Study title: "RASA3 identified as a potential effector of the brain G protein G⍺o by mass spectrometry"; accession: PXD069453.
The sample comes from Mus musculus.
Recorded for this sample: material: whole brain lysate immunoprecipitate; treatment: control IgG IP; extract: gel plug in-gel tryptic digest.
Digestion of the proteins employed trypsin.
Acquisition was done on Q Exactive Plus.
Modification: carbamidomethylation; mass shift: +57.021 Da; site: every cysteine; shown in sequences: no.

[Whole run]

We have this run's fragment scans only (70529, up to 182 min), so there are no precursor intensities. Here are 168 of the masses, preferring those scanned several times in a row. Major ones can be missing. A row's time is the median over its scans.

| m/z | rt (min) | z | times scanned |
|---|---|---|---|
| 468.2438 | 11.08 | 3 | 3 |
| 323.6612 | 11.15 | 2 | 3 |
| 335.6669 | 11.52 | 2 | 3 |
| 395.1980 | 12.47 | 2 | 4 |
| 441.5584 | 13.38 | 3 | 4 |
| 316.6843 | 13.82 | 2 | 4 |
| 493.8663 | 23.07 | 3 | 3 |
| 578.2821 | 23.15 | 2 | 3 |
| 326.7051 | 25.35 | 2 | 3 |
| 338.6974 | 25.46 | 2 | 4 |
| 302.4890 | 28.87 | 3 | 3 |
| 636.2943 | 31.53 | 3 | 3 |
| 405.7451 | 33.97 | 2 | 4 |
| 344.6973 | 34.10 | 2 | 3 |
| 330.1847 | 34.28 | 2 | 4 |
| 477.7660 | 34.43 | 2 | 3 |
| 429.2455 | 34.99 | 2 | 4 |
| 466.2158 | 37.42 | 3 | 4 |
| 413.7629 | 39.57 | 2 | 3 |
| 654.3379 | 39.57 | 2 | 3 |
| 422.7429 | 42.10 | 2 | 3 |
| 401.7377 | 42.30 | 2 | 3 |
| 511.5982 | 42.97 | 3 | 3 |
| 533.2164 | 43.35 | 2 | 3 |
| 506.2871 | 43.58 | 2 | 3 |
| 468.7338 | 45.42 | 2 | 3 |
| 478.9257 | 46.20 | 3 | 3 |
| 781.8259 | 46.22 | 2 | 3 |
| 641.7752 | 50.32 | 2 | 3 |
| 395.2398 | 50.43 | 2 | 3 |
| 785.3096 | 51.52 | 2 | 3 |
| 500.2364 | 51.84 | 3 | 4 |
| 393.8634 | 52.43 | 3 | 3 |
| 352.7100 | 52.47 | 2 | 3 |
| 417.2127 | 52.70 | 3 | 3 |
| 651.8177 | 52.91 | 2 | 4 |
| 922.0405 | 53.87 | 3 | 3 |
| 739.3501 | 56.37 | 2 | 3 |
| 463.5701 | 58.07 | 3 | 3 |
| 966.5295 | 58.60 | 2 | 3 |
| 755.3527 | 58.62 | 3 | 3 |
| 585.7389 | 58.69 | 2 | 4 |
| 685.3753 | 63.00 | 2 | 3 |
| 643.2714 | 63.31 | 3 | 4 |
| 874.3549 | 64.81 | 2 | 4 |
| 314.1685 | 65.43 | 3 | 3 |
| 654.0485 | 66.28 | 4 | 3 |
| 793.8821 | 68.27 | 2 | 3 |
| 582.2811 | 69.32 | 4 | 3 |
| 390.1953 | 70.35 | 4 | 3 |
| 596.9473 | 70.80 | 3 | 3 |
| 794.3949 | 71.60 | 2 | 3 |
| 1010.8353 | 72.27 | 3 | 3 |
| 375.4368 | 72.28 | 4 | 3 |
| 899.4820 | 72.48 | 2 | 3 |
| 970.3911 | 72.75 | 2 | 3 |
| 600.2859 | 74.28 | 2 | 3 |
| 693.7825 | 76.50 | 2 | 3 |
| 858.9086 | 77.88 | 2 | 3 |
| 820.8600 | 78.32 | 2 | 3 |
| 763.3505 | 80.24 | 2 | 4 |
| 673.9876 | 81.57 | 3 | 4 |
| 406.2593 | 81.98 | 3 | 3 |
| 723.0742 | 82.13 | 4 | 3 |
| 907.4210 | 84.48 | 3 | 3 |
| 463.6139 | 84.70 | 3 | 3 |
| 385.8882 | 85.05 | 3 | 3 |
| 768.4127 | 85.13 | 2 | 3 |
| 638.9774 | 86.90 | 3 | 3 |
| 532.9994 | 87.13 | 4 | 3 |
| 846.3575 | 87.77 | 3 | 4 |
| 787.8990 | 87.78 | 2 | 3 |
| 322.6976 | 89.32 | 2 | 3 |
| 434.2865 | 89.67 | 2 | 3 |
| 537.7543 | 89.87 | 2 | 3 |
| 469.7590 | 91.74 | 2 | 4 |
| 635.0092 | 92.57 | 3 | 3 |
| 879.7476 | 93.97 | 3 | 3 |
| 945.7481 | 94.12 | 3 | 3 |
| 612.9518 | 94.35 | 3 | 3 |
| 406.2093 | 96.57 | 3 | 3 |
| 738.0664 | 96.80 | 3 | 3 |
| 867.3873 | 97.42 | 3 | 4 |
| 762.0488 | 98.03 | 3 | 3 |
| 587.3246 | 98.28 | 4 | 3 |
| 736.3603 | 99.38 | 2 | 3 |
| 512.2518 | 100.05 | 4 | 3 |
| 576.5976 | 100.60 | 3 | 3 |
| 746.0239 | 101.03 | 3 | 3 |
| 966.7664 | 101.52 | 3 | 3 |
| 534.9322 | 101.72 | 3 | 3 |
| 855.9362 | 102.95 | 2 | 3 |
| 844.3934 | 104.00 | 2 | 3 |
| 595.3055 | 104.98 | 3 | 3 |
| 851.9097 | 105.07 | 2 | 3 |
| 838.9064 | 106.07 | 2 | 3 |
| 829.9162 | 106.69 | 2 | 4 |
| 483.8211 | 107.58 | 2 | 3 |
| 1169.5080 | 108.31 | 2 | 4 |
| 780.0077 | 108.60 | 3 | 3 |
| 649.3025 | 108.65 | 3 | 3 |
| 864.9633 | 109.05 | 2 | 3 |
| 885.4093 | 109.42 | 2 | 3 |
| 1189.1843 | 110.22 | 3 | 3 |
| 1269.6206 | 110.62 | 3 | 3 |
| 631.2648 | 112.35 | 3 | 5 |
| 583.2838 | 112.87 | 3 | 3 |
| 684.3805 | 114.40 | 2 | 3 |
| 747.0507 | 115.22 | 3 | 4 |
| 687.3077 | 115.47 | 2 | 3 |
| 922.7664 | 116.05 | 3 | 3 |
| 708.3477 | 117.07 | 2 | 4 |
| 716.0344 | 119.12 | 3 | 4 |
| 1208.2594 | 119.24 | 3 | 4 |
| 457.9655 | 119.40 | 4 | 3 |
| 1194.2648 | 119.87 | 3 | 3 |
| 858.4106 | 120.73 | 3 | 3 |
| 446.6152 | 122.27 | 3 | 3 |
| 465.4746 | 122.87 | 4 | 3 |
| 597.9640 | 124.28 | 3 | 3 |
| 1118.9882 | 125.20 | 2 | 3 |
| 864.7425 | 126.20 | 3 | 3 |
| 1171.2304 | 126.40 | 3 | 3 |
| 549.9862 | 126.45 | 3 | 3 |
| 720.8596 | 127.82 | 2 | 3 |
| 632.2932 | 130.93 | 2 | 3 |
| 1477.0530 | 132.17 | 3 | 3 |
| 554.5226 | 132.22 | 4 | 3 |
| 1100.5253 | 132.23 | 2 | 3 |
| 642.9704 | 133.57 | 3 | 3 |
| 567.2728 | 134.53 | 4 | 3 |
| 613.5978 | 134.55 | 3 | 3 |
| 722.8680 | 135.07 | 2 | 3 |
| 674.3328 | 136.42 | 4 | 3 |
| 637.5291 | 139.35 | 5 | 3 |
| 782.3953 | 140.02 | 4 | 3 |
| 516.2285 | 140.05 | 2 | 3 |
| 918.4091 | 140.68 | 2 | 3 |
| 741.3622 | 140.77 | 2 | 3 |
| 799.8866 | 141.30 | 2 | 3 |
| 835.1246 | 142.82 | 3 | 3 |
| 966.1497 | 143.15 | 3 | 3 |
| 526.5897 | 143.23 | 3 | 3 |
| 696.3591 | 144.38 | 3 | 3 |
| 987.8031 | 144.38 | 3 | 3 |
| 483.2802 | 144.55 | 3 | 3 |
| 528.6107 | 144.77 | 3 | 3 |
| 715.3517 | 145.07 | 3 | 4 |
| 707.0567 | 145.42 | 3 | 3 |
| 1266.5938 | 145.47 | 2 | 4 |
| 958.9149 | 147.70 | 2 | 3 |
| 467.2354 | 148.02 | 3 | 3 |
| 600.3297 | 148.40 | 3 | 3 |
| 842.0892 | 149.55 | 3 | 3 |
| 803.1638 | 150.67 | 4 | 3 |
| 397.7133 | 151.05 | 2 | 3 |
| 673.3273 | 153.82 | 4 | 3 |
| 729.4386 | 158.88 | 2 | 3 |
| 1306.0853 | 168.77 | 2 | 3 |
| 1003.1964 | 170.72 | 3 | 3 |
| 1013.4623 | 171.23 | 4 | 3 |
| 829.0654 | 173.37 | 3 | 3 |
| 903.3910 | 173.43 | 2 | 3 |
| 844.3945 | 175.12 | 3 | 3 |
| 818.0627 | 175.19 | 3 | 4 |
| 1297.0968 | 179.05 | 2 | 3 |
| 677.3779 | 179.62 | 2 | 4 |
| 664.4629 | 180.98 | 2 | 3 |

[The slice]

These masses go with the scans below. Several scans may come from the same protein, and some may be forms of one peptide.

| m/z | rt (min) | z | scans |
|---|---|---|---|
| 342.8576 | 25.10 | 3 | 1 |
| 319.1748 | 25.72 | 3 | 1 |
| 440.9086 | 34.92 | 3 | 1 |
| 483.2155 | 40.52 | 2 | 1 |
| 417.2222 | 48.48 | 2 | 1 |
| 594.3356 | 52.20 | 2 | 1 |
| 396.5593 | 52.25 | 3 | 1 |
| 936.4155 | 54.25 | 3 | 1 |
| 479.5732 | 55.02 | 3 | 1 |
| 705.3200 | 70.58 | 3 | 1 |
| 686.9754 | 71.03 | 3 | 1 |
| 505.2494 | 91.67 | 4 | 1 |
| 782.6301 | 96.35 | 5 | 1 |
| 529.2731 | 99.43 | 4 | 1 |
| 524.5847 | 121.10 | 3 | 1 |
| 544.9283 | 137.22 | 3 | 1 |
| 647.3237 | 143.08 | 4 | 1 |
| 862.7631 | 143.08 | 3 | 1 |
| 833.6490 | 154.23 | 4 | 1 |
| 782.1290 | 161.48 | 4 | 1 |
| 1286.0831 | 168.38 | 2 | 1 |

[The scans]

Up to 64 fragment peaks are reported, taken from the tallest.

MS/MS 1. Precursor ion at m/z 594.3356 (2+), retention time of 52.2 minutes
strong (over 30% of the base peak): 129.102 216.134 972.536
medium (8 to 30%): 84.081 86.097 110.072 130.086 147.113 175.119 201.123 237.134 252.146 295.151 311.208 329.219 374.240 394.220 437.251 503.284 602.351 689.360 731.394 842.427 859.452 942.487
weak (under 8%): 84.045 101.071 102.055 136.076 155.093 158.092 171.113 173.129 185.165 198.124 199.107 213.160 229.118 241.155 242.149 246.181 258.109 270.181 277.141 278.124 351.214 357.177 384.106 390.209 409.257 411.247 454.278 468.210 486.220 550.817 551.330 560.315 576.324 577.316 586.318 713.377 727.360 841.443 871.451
Sequences that fit: {"SKLQEVEGAVK": "almost certain, 99%"}
Protein: Myosin-11 (Myh11, O08638)
Identified fragments: {"y1-H2O": 129.102, "y9": 972.536, "b2": 216.134, "K-NH3 immonium": 84.081, "y8": 859.452, "y1": 147.113, "internal EV-CO": 201.123, "y7": 731.394, "y5 2+": 252.146, "L/I immonium": 86.097, "b3-H2O": 311.208, "y4": 374.240, "b3": 329.219, "y1-NH3": 130.086, "y8-NH3": 842.427, "y5": 503.284, "y6": 602.351, "b9": 942.487, "b2-H2O": 198.124, "y2": 246.181, "internal EV": 229.118, "internal LQ": 242.149, "y7-H2O": 713.377, "y8-H2O": 841.443, "E-H2O immonium": 84.045, "b2-NH3": 199.107, "internal AV": 171.113, "internal QEV": 357.177, "E immonium": 102.055, "internal QE": 258.109, "Q immonium": 101.071, "internal QEVE": 486.220, "b8": 871.451, "y10 2+": 550.817, "b5": 586.318}

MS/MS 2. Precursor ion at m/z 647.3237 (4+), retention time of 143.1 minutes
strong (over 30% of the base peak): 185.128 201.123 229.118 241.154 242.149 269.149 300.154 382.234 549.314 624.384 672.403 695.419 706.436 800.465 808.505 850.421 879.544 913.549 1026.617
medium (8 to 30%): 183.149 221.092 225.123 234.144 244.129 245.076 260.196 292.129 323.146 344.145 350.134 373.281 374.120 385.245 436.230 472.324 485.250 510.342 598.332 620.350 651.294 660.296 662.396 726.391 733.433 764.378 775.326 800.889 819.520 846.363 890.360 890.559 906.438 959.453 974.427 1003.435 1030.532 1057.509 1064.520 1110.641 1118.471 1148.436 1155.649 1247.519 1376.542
Sequences that fit: {"LADIDKDGMLDDEEFALANHLIK": "almost certain, 99%"}
Protein: EH domain-containing protein 3 (Ehd3, Q9QXY6)
Identified fragments: {"y7": 808.505, "y6": 695.419, "y8": 879.544, "y9": 1026.617, "b2": 185.128, "b3": 300.154, "y5": 624.384, "internal LANH": 436.230, "y10": 1155.649, "y4": 510.342, "b9": 959.453, "internal DID": 344.145, "y3": 373.281, "y2": 260.196, "internal DEE": 374.120, "internal ANH": 323.146}

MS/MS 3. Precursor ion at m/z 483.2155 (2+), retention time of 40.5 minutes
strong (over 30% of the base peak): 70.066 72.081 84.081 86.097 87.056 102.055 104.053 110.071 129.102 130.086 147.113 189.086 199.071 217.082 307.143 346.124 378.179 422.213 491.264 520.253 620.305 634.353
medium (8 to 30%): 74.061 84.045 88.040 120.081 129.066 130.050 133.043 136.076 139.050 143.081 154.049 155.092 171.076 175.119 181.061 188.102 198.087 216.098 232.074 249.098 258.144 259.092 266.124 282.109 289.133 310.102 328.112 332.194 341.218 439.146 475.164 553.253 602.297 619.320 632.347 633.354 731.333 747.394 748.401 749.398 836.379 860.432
Sequences that fit: {"[Acetyl]-SSEELACK": "almost certain, 99%"}
Protein: EF-hand domain-containing protein D1 (Efhd1, Q9D4J1)
Identified fragments: {"y2": 307.143, "y5": 620.305, "y3": 378.179, "a1": 102.055, "b2": 217.082, "y1": 147.113, "y1-H2O": 129.102, "a2": 189.086, "L/I immonium": 86.097, "b2-H2O": 199.071, "y4": 491.264, "K-NH3 immonium": 84.081, "y1-NH3": 130.086, "b3": 346.124, "y5-H2O": 602.297, "b1": 130.050, "E-H2O immonium": 84.045, "C(cam) immonium": 133.043, "y6-H2O": 731.333, "b3-H2O": 328.112, "y2-H2O": 289.133, "internal AC": 232.074, "y7": 836.379, "internal EE": 259.092, "b4": 475.164}

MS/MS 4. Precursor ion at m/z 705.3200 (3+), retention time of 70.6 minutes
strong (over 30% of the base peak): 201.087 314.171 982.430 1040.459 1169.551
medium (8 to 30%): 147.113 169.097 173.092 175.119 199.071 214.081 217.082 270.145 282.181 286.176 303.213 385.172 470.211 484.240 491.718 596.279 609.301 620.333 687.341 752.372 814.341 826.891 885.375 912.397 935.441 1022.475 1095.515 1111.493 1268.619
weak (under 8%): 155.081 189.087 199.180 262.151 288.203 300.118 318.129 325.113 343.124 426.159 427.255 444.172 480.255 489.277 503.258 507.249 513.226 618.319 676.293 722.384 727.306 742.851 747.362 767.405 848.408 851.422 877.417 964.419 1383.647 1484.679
Sequences that fit: {"GSSETPATDVFSSTEEGEKR": "almost certain, 99%"}
Protein: 26S proteasome non-ATPase regulatory subunit 12 (Psmd12, Q9D8W5)
Identified fragments: {"y10": 1169.551, "y15 2+": 826.891, "y9": 1022.475, "internal PATD": 385.172, "y8": 935.441, "y1": 175.119, "y2": 303.213, "y11": 1268.619, "internal PATDV": 484.240, "b3-H2O": 214.081, "internal TPA": 270.145, "y5": 618.319, "b5-H2O": 444.172, "y13": 1484.679, "internal SET": 318.129, "y4": 489.277, "y6": 747.362, "y12": 1383.647, "y16 2+": 877.417, "internal SET-H2O": 300.118, "y7": 848.408, "b4-H2O": 343.124, "y13 2+": 742.851}

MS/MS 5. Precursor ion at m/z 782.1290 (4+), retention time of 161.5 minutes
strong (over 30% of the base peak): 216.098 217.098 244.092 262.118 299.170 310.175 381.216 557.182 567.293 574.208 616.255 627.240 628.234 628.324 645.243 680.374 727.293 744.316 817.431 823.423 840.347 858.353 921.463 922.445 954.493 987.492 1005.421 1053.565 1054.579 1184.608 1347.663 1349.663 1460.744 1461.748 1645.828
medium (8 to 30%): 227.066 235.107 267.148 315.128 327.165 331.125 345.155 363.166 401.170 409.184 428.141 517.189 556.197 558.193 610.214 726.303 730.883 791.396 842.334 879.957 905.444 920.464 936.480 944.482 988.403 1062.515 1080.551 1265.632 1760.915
Sequences that fit: {"QDSNEAVGGFFSQIGQLYMVHHLWAYK": "almost certain, 99%"}
Protein: a variant or close relative of Protein NipSnap homolog 2 (Nipsnap2, O55126)
Identified fragments: {"b6": 645.243, "y7": 954.493, "y3": 381.216, "y10": 1347.663, "a2": 216.098, "y4": 567.293, "b5-NH3": 557.182, "y6": 817.431, "y13 2+": 823.423, "b5": 574.208, "internal QIG": 299.170, "b9": 858.353, "b6-H2O": 627.240, "y9": 1184.608, "y2": 310.175, "b2": 244.092, "b10": 1005.421, "b9-H2O": 840.347, "y5": 680.374, "b7": 744.316, "y16 2+": 987.492, "y8": 1053.565, "y11 isotope": 1461.748, "y13": 1645.828, "y11": 1460.744, "b7-NH3": 727.293, "internal GGF": 262.118, "internal FS-H2O": 217.098, "y14 2+": 879.957, "internal NEA": 315.128, "internal FSQ": 363.166, "b5-H2O": 556.197, "internal FSQ-H2O": 345.155, "b7-H2O": 726.303, "b10-NH3": 988.403, "internal FS": 235.107, "b3": 331.125, "b2-NH3": 227.066, "y11 2+": 730.883, "internal GGFF": 409.184, "b4-NH3": 428.141}

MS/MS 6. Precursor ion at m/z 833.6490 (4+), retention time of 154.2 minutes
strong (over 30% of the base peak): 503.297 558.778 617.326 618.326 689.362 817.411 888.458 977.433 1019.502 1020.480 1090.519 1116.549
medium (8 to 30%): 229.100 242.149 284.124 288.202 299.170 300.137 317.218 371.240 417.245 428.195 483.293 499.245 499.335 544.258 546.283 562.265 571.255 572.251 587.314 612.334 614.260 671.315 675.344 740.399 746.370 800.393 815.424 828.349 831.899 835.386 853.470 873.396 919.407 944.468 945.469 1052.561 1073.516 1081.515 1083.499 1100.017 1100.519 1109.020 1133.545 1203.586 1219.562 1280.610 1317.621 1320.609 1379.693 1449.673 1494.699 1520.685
Sequences that fit: {"GQLSDDEKFLFVDKNFMNSPMAQADWVAK": "almost certain, 99%"}
Protein: Myosin-11 (Myh11, O08638)
Identified fragments: {"y8": 888.458, "y7": 817.411, "y10": 1116.549, "y6": 689.362, "y9": 1019.502, "b9": 1020.480, "y10 2+": 558.778, "y5": 618.326, "y4": 503.297, "internal QL": 242.149, "b10": 1133.545, "y7-NH3": 800.393, "b3": 299.170, "internal PM": 229.100, "y3": 317.218, "b12": 1379.693, "y19 2+ isotope": 1100.519, "internal PMAQAD": 614.260, "y24 3+": 944.468, "internal PMA": 300.137, "b13": 1494.699, "b11": 1280.610, "y19 2+": 1100.017, "y12": 1317.621, "b8-H2O 2+": 428.195, "b8": 873.396, "y11": 1203.586}

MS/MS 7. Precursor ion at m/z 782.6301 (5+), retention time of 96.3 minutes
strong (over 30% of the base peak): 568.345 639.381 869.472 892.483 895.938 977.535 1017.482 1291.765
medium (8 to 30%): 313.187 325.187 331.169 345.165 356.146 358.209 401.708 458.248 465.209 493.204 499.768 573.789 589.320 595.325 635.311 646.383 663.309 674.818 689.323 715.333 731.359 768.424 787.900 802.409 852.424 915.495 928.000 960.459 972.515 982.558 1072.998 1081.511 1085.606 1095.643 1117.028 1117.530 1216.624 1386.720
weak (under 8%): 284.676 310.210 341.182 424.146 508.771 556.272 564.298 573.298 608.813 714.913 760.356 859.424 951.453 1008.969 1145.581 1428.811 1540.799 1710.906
Sequences that fit: unknown

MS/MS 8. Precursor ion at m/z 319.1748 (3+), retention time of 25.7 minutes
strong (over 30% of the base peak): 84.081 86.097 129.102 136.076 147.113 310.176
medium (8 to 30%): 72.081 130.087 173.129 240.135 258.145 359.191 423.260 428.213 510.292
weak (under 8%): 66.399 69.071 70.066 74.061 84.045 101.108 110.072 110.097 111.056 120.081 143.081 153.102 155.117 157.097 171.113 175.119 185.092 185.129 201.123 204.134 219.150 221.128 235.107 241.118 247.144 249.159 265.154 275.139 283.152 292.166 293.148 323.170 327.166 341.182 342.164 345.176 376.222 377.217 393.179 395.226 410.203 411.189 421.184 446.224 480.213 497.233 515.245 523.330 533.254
Sequences that fit: {"KETSSLYK": "almost certain, 99%"}
Protein: Protein NipSnap homolog 2 (Nipsnap2, O55126)
Identified fragments: {"L/I immonium": 86.097, "K-NH3 immonium": 84.081, "y1-H2O": 129.102, "y2": 310.176, "y1": 147.113, "Y immonium": 136.076, "y1-NH3": 130.087, "internal SL-CO": 173.129, "y3": 423.260, "b4-H2O": 428.213, "b2-H2O": 240.135, "y4": 510.292, "b3": 359.191, "b2": 258.145, "y2-H2O": 292.166, "a1": 101.108, "y1 2+": 74.061, "b5": 533.254, "b5-H2O": 515.245, "E-H2O immonium": 84.045, "b4": 446.224, "b3-H2O": 341.182, "internal SL": 201.123, "b3-NH3": 342.164, "b2-NH3": 241.118, "y2-NH3": 293.148}

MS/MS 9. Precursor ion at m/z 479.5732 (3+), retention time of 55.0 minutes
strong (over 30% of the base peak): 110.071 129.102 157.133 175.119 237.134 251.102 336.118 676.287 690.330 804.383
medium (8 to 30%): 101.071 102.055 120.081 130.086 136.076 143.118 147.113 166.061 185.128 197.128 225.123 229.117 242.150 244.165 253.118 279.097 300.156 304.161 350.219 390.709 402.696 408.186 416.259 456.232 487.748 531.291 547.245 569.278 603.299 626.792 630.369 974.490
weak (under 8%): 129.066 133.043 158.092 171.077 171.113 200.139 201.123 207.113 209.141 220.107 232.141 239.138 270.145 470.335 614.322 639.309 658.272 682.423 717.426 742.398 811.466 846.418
Sequences that fit: {"ALDYGLKENEER": "almost certain, 99%"}
Protein: Spire type actin nucleation factor 1 (Spire1, A0A5H1ZRL1)
Identified fragments: {"a2": 157.133, "y5": 676.287, "y6": 804.383, "y1": 175.119, "internal DYG": 336.118, "Y immonium": 136.076, "b2": 185.128, "y9 2+": 569.278, "y2": 304.161, "y10 2+": 626.792, "y4": 547.245, "y8": 974.490, "y8 2+": 487.748, "y6 2+": 402.696, "E immonium": 102.055, "b3": 300.156, "y5-H2O": 658.272, "y1-NH3": 158.092}

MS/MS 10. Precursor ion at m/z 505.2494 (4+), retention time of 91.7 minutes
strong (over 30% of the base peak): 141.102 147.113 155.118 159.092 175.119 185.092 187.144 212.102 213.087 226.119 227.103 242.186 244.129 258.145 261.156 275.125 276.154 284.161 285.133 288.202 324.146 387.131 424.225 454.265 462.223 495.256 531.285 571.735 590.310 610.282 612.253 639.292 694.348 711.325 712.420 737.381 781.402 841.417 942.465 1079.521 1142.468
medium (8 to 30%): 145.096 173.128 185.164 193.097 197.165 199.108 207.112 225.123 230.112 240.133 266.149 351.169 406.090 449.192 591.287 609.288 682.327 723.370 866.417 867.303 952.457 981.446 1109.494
Sequences that fit: {"[Acetyl]-LQFHNVKPECLDAYNK": "highly likely, 85%", "another sequence or form": "less likely, 15%"}
Protein: Protein NipSnap homolog 2 (Nipsnap2, O55126)
Identified fragments: {"y5": 610.282, "y1": 147.113, "y2": 261.156, "y4": 495.256, "y2-NH3": 244.129, "b2": 284.161, "b6": 781.402, "internal PEC": 387.131, "internal VKPE": 454.265, "y6": 723.370, "b2-H2O": 266.149, "y9": 1109.494, "b5": 682.327}

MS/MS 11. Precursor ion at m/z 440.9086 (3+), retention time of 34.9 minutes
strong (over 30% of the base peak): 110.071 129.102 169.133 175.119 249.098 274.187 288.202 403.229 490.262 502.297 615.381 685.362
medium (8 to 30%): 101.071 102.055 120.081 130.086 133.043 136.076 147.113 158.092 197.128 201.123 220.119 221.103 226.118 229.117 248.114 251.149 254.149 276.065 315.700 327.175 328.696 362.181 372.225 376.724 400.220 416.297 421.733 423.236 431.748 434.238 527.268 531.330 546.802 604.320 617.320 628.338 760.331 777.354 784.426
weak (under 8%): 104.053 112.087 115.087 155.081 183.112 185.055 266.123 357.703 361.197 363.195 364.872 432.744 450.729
Sequences that fit: {"LDIHQGTARPGR": "almost certain, 99%"}
Protein: EF-hand domain-containing protein D1 (Efhd1, Q9D4J1)
Identified fragments: {"y1": 175.119, "H immonium": 110.071, "y9 2+": 490.262, "y8 2+": 421.733, "a2": 201.123, "Q immonium": 101.071, "y11 2+": 604.320, "b2": 229.117, "y1-NH3": 158.092, "y10 2+": 546.802, "y9 3+": 327.175, "R-NH3 immonium": 112.087, "y7 2+": 357.703, "y10 3+": 364.872}

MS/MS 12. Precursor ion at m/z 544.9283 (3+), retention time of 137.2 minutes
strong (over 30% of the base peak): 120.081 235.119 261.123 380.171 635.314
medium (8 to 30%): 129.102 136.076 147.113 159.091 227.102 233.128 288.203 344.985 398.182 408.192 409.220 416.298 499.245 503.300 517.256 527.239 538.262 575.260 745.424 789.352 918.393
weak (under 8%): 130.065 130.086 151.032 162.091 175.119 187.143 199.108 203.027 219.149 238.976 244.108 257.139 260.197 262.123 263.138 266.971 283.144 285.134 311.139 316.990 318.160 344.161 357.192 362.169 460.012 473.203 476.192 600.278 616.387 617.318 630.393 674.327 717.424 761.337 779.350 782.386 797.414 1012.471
Sequences that fit: {"VFNPYTEFPEFSR": "almost certain, 99%"}
Protein: EF-hand domain-containing protein D1 (Efhd1, Q9D4J1)
Identified fragments: {"F immonium": 120.081, "y5": 635.314, "y4-NH3 2+": 261.123, "Y immonium": 136.076, "y3": 409.220, "y4": 538.262, "a2": 219.149, "y6": 782.386, "y1": 175.119, "y5 2+": 318.160, "b3-NH3": 344.161, "y8": 1012.471, "internal PYT": 362.169}

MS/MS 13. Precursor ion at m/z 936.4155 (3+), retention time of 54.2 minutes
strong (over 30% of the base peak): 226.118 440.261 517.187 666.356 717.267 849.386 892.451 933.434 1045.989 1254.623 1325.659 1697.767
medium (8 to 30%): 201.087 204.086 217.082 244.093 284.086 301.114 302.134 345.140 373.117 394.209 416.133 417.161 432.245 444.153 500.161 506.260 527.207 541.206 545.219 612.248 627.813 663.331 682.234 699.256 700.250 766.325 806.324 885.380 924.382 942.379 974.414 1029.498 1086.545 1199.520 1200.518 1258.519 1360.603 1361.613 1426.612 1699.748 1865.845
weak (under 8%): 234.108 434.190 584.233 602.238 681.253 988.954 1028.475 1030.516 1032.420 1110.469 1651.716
Sequences that fit: {"AETDQGDPQPAPCDAPAGHPEPEPPAR": "almost certain, 99%"}
Protein: EF-hand domain-containing protein D1 (Efhd1, Q9D4J1)
Identified fragments: {"y8": 892.451, "y4": 440.261, "y18 2+": 933.434, "y16 2+": 849.386, "internal PQ": 226.118, "y12": 1254.623, "y20 2+": 1045.989, "y6": 666.356, "y16": 1697.767, "b7": 717.267, "y13": 1325.659, "b2": 201.087, "internal PQPA": 394.209, "internal PAPCD": 541.206, "internal DQG": 301.114, "internal TDQ": 345.140, "b9": 942.379, "b7-H2O": 699.256, "y18": 1865.845, "internal PCD": 373.117, "b5": 545.219, "b4": 417.161, "internal DQ": 244.093, "y12 2+": 627.813, "y13 2+": 663.331, "internal TD": 217.082, "internal PAPCDA": 612.248, "internal APCD": 444.153, "b5-H2O": 527.207, "b3": 302.134, "b6": 602.238, "b6-H2O": 584.233, "y19-NH3 2+": 988.954, "b11": 1110.469}

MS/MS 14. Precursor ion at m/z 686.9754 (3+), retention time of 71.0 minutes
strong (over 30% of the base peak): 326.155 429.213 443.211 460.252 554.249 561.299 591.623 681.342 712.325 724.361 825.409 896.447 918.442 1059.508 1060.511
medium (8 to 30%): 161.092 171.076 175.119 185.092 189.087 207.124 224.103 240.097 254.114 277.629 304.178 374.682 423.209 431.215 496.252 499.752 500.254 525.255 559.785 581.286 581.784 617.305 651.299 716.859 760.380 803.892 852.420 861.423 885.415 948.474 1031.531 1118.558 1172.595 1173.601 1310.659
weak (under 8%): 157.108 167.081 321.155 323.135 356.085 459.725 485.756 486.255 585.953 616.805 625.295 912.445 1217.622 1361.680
Sequences that fit: {"[Gln->pyro-Glu]-QLEEAEEESQCINANRR": "less likely, 25%", "another sequence or form": "more likely than not, 75%"}
Protein: Myosin-11 (Myh11, O08638), if the peptide is right
Identified fragments: {"b5": 554.249, "y1": 175.119, "y9": 1118.558, "y8": 1031.531, "y9 2+": 559.785, "y1-H2O": 157.108}

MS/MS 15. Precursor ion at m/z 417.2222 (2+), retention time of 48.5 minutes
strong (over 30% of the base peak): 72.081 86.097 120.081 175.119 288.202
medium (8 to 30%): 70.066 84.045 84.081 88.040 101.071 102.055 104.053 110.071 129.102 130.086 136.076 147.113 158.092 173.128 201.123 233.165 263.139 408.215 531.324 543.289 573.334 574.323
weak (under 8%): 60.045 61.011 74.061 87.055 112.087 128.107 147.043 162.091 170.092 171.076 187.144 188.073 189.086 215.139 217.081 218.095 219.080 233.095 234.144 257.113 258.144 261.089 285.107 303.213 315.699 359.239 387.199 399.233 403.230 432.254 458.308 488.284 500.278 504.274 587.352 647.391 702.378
Sequences that fit: {"SEISELR": "about even, 40%", "SEITDLR": "less likely, 15%", "another sequence or form": "about even, 45%"}
More than one peptide fits the precursor and some of the fragments.
Identified fragments (top candidate): {"L/I immonium": 86.097, "y1": 175.119, "y2": 288.202, "E-H2O immonium": 84.045, "y1-NH3": 158.092, "precursor-H2O 2+": 408.215, "E immonium": 102.055, "a1": 60.045, "b2": 217.081, "a2": 189.086, "y4": 504.274, "R-NH3 immonium": 112.087, "y3-H2O": 399.233}

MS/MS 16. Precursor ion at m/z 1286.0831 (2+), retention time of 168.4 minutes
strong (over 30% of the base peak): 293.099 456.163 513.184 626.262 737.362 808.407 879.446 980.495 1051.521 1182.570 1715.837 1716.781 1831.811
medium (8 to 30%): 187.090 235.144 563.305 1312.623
Sequences that fit: no confident match

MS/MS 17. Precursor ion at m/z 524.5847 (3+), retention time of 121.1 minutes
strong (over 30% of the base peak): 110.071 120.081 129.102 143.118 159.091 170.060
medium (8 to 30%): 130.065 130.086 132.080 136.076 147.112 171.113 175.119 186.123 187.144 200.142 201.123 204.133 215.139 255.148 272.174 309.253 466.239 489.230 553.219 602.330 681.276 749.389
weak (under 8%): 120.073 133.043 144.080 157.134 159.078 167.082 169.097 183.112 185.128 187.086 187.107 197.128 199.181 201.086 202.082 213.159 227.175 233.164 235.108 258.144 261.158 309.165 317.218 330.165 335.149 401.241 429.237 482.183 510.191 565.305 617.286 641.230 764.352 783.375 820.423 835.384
Sequences that fit: {"ITDVIMAFQAM[Oxidation]CR": "almost certain, 99%"}
Protein: Myosin-11 (Myh11, O08638)
Identified fragments: {"F immonium": 120.081, "y1": 175.119, "b2": 215.139, "y4": 553.219, "a2": 187.144, "y5": 681.276, "y5-CH4SO": 617.286, "y6-CH4SO": 764.352, "y2": 335.149, "a4": 401.241, "y3": 482.183, "b2-H2O": 197.128, "C(cam) immonium": 133.043, "y7-CH4SO": 835.384, "b4": 429.237, "b3": 330.165}

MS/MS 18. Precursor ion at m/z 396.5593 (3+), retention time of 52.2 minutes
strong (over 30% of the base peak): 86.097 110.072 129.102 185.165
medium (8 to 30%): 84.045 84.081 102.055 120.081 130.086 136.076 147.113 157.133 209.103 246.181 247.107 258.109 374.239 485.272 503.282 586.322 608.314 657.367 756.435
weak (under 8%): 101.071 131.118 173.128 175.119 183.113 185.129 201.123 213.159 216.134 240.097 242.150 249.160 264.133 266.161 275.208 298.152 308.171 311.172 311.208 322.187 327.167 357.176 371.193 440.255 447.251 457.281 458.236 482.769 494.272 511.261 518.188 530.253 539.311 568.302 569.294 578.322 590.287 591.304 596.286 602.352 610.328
The same neutral mass as scan 1, in a different charge state and at about the same time. Recurring here: scan 1's b2, b5, y1, y2, y4, y5 and y6.
Sequences that fit: {"SKLQEVEGAVK": "almost certain, 99%"}
Protein: Myosin-11 (Myh11, O08638)
Identified fragments: {"L/I immonium": 86.097, "y1-H2O": 129.102, "K-NH3 immonium": 84.081, "y1": 147.113, "E-H2O immonium": 84.045, "y5": 503.282, "E immonium": 102.055, "y4": 374.239, "y1-NH3": 130.086, "b5": 586.322, "internal EGA": 258.109, "y5-H2O": 485.272, "y2": 246.181, "b5-NH3": 569.294, "b2": 216.134, "Q immonium": 101.071, "internal EGA-H2O": 240.097, "b3-H2O": 311.208, "y6": 602.352, "b4": 457.281, "internal QEV": 357.176, "internal LQE": 371.193}

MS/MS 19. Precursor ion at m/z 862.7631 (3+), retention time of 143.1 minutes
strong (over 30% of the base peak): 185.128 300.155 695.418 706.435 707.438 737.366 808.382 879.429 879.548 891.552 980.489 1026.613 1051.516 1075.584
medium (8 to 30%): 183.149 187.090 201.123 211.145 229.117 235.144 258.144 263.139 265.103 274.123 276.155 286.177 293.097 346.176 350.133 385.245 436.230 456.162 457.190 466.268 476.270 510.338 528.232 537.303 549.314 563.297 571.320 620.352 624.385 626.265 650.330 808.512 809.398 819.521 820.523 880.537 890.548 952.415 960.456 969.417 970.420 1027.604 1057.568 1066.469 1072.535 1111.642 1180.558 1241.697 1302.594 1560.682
Same neutral mass as scan 2, in a different charge state and at about the same time. The peaks in common include that scan's b2, b3, y4, y5, y6, y7, y8 and y9.
Sequences that fit: {"LADIDKDGMLDDEEFALANHLIK": "highly likely, 90%"}
Protein: EH domain-containing protein 3 (Ehd3, Q9QXY6)
Identified fragments: {"b3": 300.155, "y6": 695.418, "y9": 1026.613, "y8": 879.548, "b2": 185.128, "y5": 624.385, "y7": 808.512, "internal LANH": 436.230, "y4": 510.338, "b10": 1072.535, "b12": 1302.594, "b14": 1560.682}

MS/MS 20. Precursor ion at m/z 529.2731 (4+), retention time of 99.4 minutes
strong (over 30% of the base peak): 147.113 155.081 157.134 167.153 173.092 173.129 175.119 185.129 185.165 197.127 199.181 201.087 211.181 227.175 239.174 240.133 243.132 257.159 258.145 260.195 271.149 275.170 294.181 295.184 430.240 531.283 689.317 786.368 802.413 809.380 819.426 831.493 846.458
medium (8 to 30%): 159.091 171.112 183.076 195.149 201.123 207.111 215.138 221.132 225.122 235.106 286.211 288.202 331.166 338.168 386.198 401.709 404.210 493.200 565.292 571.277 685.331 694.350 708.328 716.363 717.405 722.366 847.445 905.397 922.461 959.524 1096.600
Sequences that fit: {"LAEAEMHVHHLESLLEQK": "highly likely, 90%"}
Protein: ELKS/Rab6-interacting/CAST family member 1 (Erc1, Q99MI1)
Identified fragments: {"a2": 157.134, "y1": 147.113, "y2-NH3": 258.145, "b2": 185.129, "y7": 846.458, "y2": 275.170, "y2-H2O": 257.159, "y8": 959.524, "y6": 717.405, "y3-H2O": 386.198, "y3": 404.210, "y9": 1096.600}

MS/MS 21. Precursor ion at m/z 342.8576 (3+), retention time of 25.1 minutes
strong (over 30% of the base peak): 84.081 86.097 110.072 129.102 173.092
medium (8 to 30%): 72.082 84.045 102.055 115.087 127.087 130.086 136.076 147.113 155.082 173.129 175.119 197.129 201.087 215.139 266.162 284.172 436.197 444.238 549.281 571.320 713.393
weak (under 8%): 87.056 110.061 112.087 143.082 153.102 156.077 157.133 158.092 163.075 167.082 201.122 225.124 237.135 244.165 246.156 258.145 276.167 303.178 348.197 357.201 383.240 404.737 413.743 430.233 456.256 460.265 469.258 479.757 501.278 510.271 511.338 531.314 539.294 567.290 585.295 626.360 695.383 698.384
Sequences that fit: {"AELSDKVHK": "almost certain, 99%"}
Protein: Myosin-11 (Myh11, O08638)
Identified fragments: {"L/I immonium": 86.097, "K-NH3 immonium": 84.081, "y1-H2O": 129.102, "a2": 173.092, "H immonium": 110.072, "E immonium": 102.055, "y1": 147.113, "y6": 713.393, "E-H2O immonium": 84.045, "y1-NH3": 130.086, "b2": 201.087, "y2": 284.172, "internal LS-CO": 173.129, "y2-H2O": 266.162, "V immonium": 72.082, "y5": 626.360, "y7 2+": 413.743, "y3": 383.240, "y6 2+": 357.201, "y8-H2O 2+": 469.258, "y6-H2O": 695.383, "y4": 511.338, "internal LS": 201.122, "y6-H2O 2+": 348.197, "internal VH": 237.135, "y7-H2O 2+": 404.737}

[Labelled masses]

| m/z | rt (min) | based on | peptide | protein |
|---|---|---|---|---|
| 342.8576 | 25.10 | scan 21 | AELSDKVHK | Myh11 |
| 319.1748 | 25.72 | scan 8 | KETSSLYK | Nipsnap2 |
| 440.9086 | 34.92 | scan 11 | LDIHQGTARPGR | Efhd1 |
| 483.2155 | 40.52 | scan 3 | [Acetyl]-SSEELACK | Efhd1 |
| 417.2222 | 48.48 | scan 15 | SEISELR (only a guess) | - |
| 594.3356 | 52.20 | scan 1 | SKLQEVEGAVK | Myh11 |
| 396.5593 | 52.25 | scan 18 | SKLQEVEGAVK | Myh11 |
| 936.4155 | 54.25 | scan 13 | AETDQGDPQPAPCDAPAGHPEPEPPAR | Efhd1 |
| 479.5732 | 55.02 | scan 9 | ALDYGLKENEER | Spire1 |
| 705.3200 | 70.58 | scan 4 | GSSETPATDVFSSTEEGEKR | Psmd12 |
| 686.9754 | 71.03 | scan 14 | [Gln->pyro-Glu]-QLEEAEEESQCINANRR (only a guess) | Myh11, if the peptide is right |
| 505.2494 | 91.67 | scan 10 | [Acetyl]-LQFHNVKPECLDAYNK | Nipsnap2 |
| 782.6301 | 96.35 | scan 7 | unknown | - |
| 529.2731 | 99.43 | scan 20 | LAEAEMHVHHLESLLEQK | Erc1 |
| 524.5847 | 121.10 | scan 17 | ITDVIMAFQAM[Oxidation]CR | Myh11 |
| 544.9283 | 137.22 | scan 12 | VFNPYTEFPEFSR | Efhd1 |
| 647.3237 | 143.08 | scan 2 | LADIDKDGMLDDEEFALANHLIK | Ehd3 |
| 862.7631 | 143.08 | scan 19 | LADIDKDGMLDDEEFALANHLIK | Ehd3 |
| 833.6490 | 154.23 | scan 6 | GQLSDDEKFLFVDKNFMNSPMAQADWVAK | Myh11 |
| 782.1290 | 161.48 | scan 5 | QDSNEAVGGFFSQIGQLYMVHHLWAYK | a variant or close relative of Nipsnap2 |
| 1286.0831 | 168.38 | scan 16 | unknown | - |

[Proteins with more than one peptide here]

- Scans 1, 6, 17, 18 and 21: 4 peptides of Myosin-11 (Myh11, O08638). These scans cover residues 5-33, 786-798, 1276-1284 and 1799-1809 of its 1972 residues. Scan 14 may belong here too.
- Scans 3, 11, 12 and 13: 4 peptides of EF-hand domain-containing protein D1 (Efhd1, Q9D4J1). These scans cover residues 2-9, 20-46, 64-75 and 78-90 of its 240 residues.
- Scans 5, 8 and 10: 3 peptides of Protein NipSnap homolog 2 (Nipsnap2, O55126) or of its close relatives.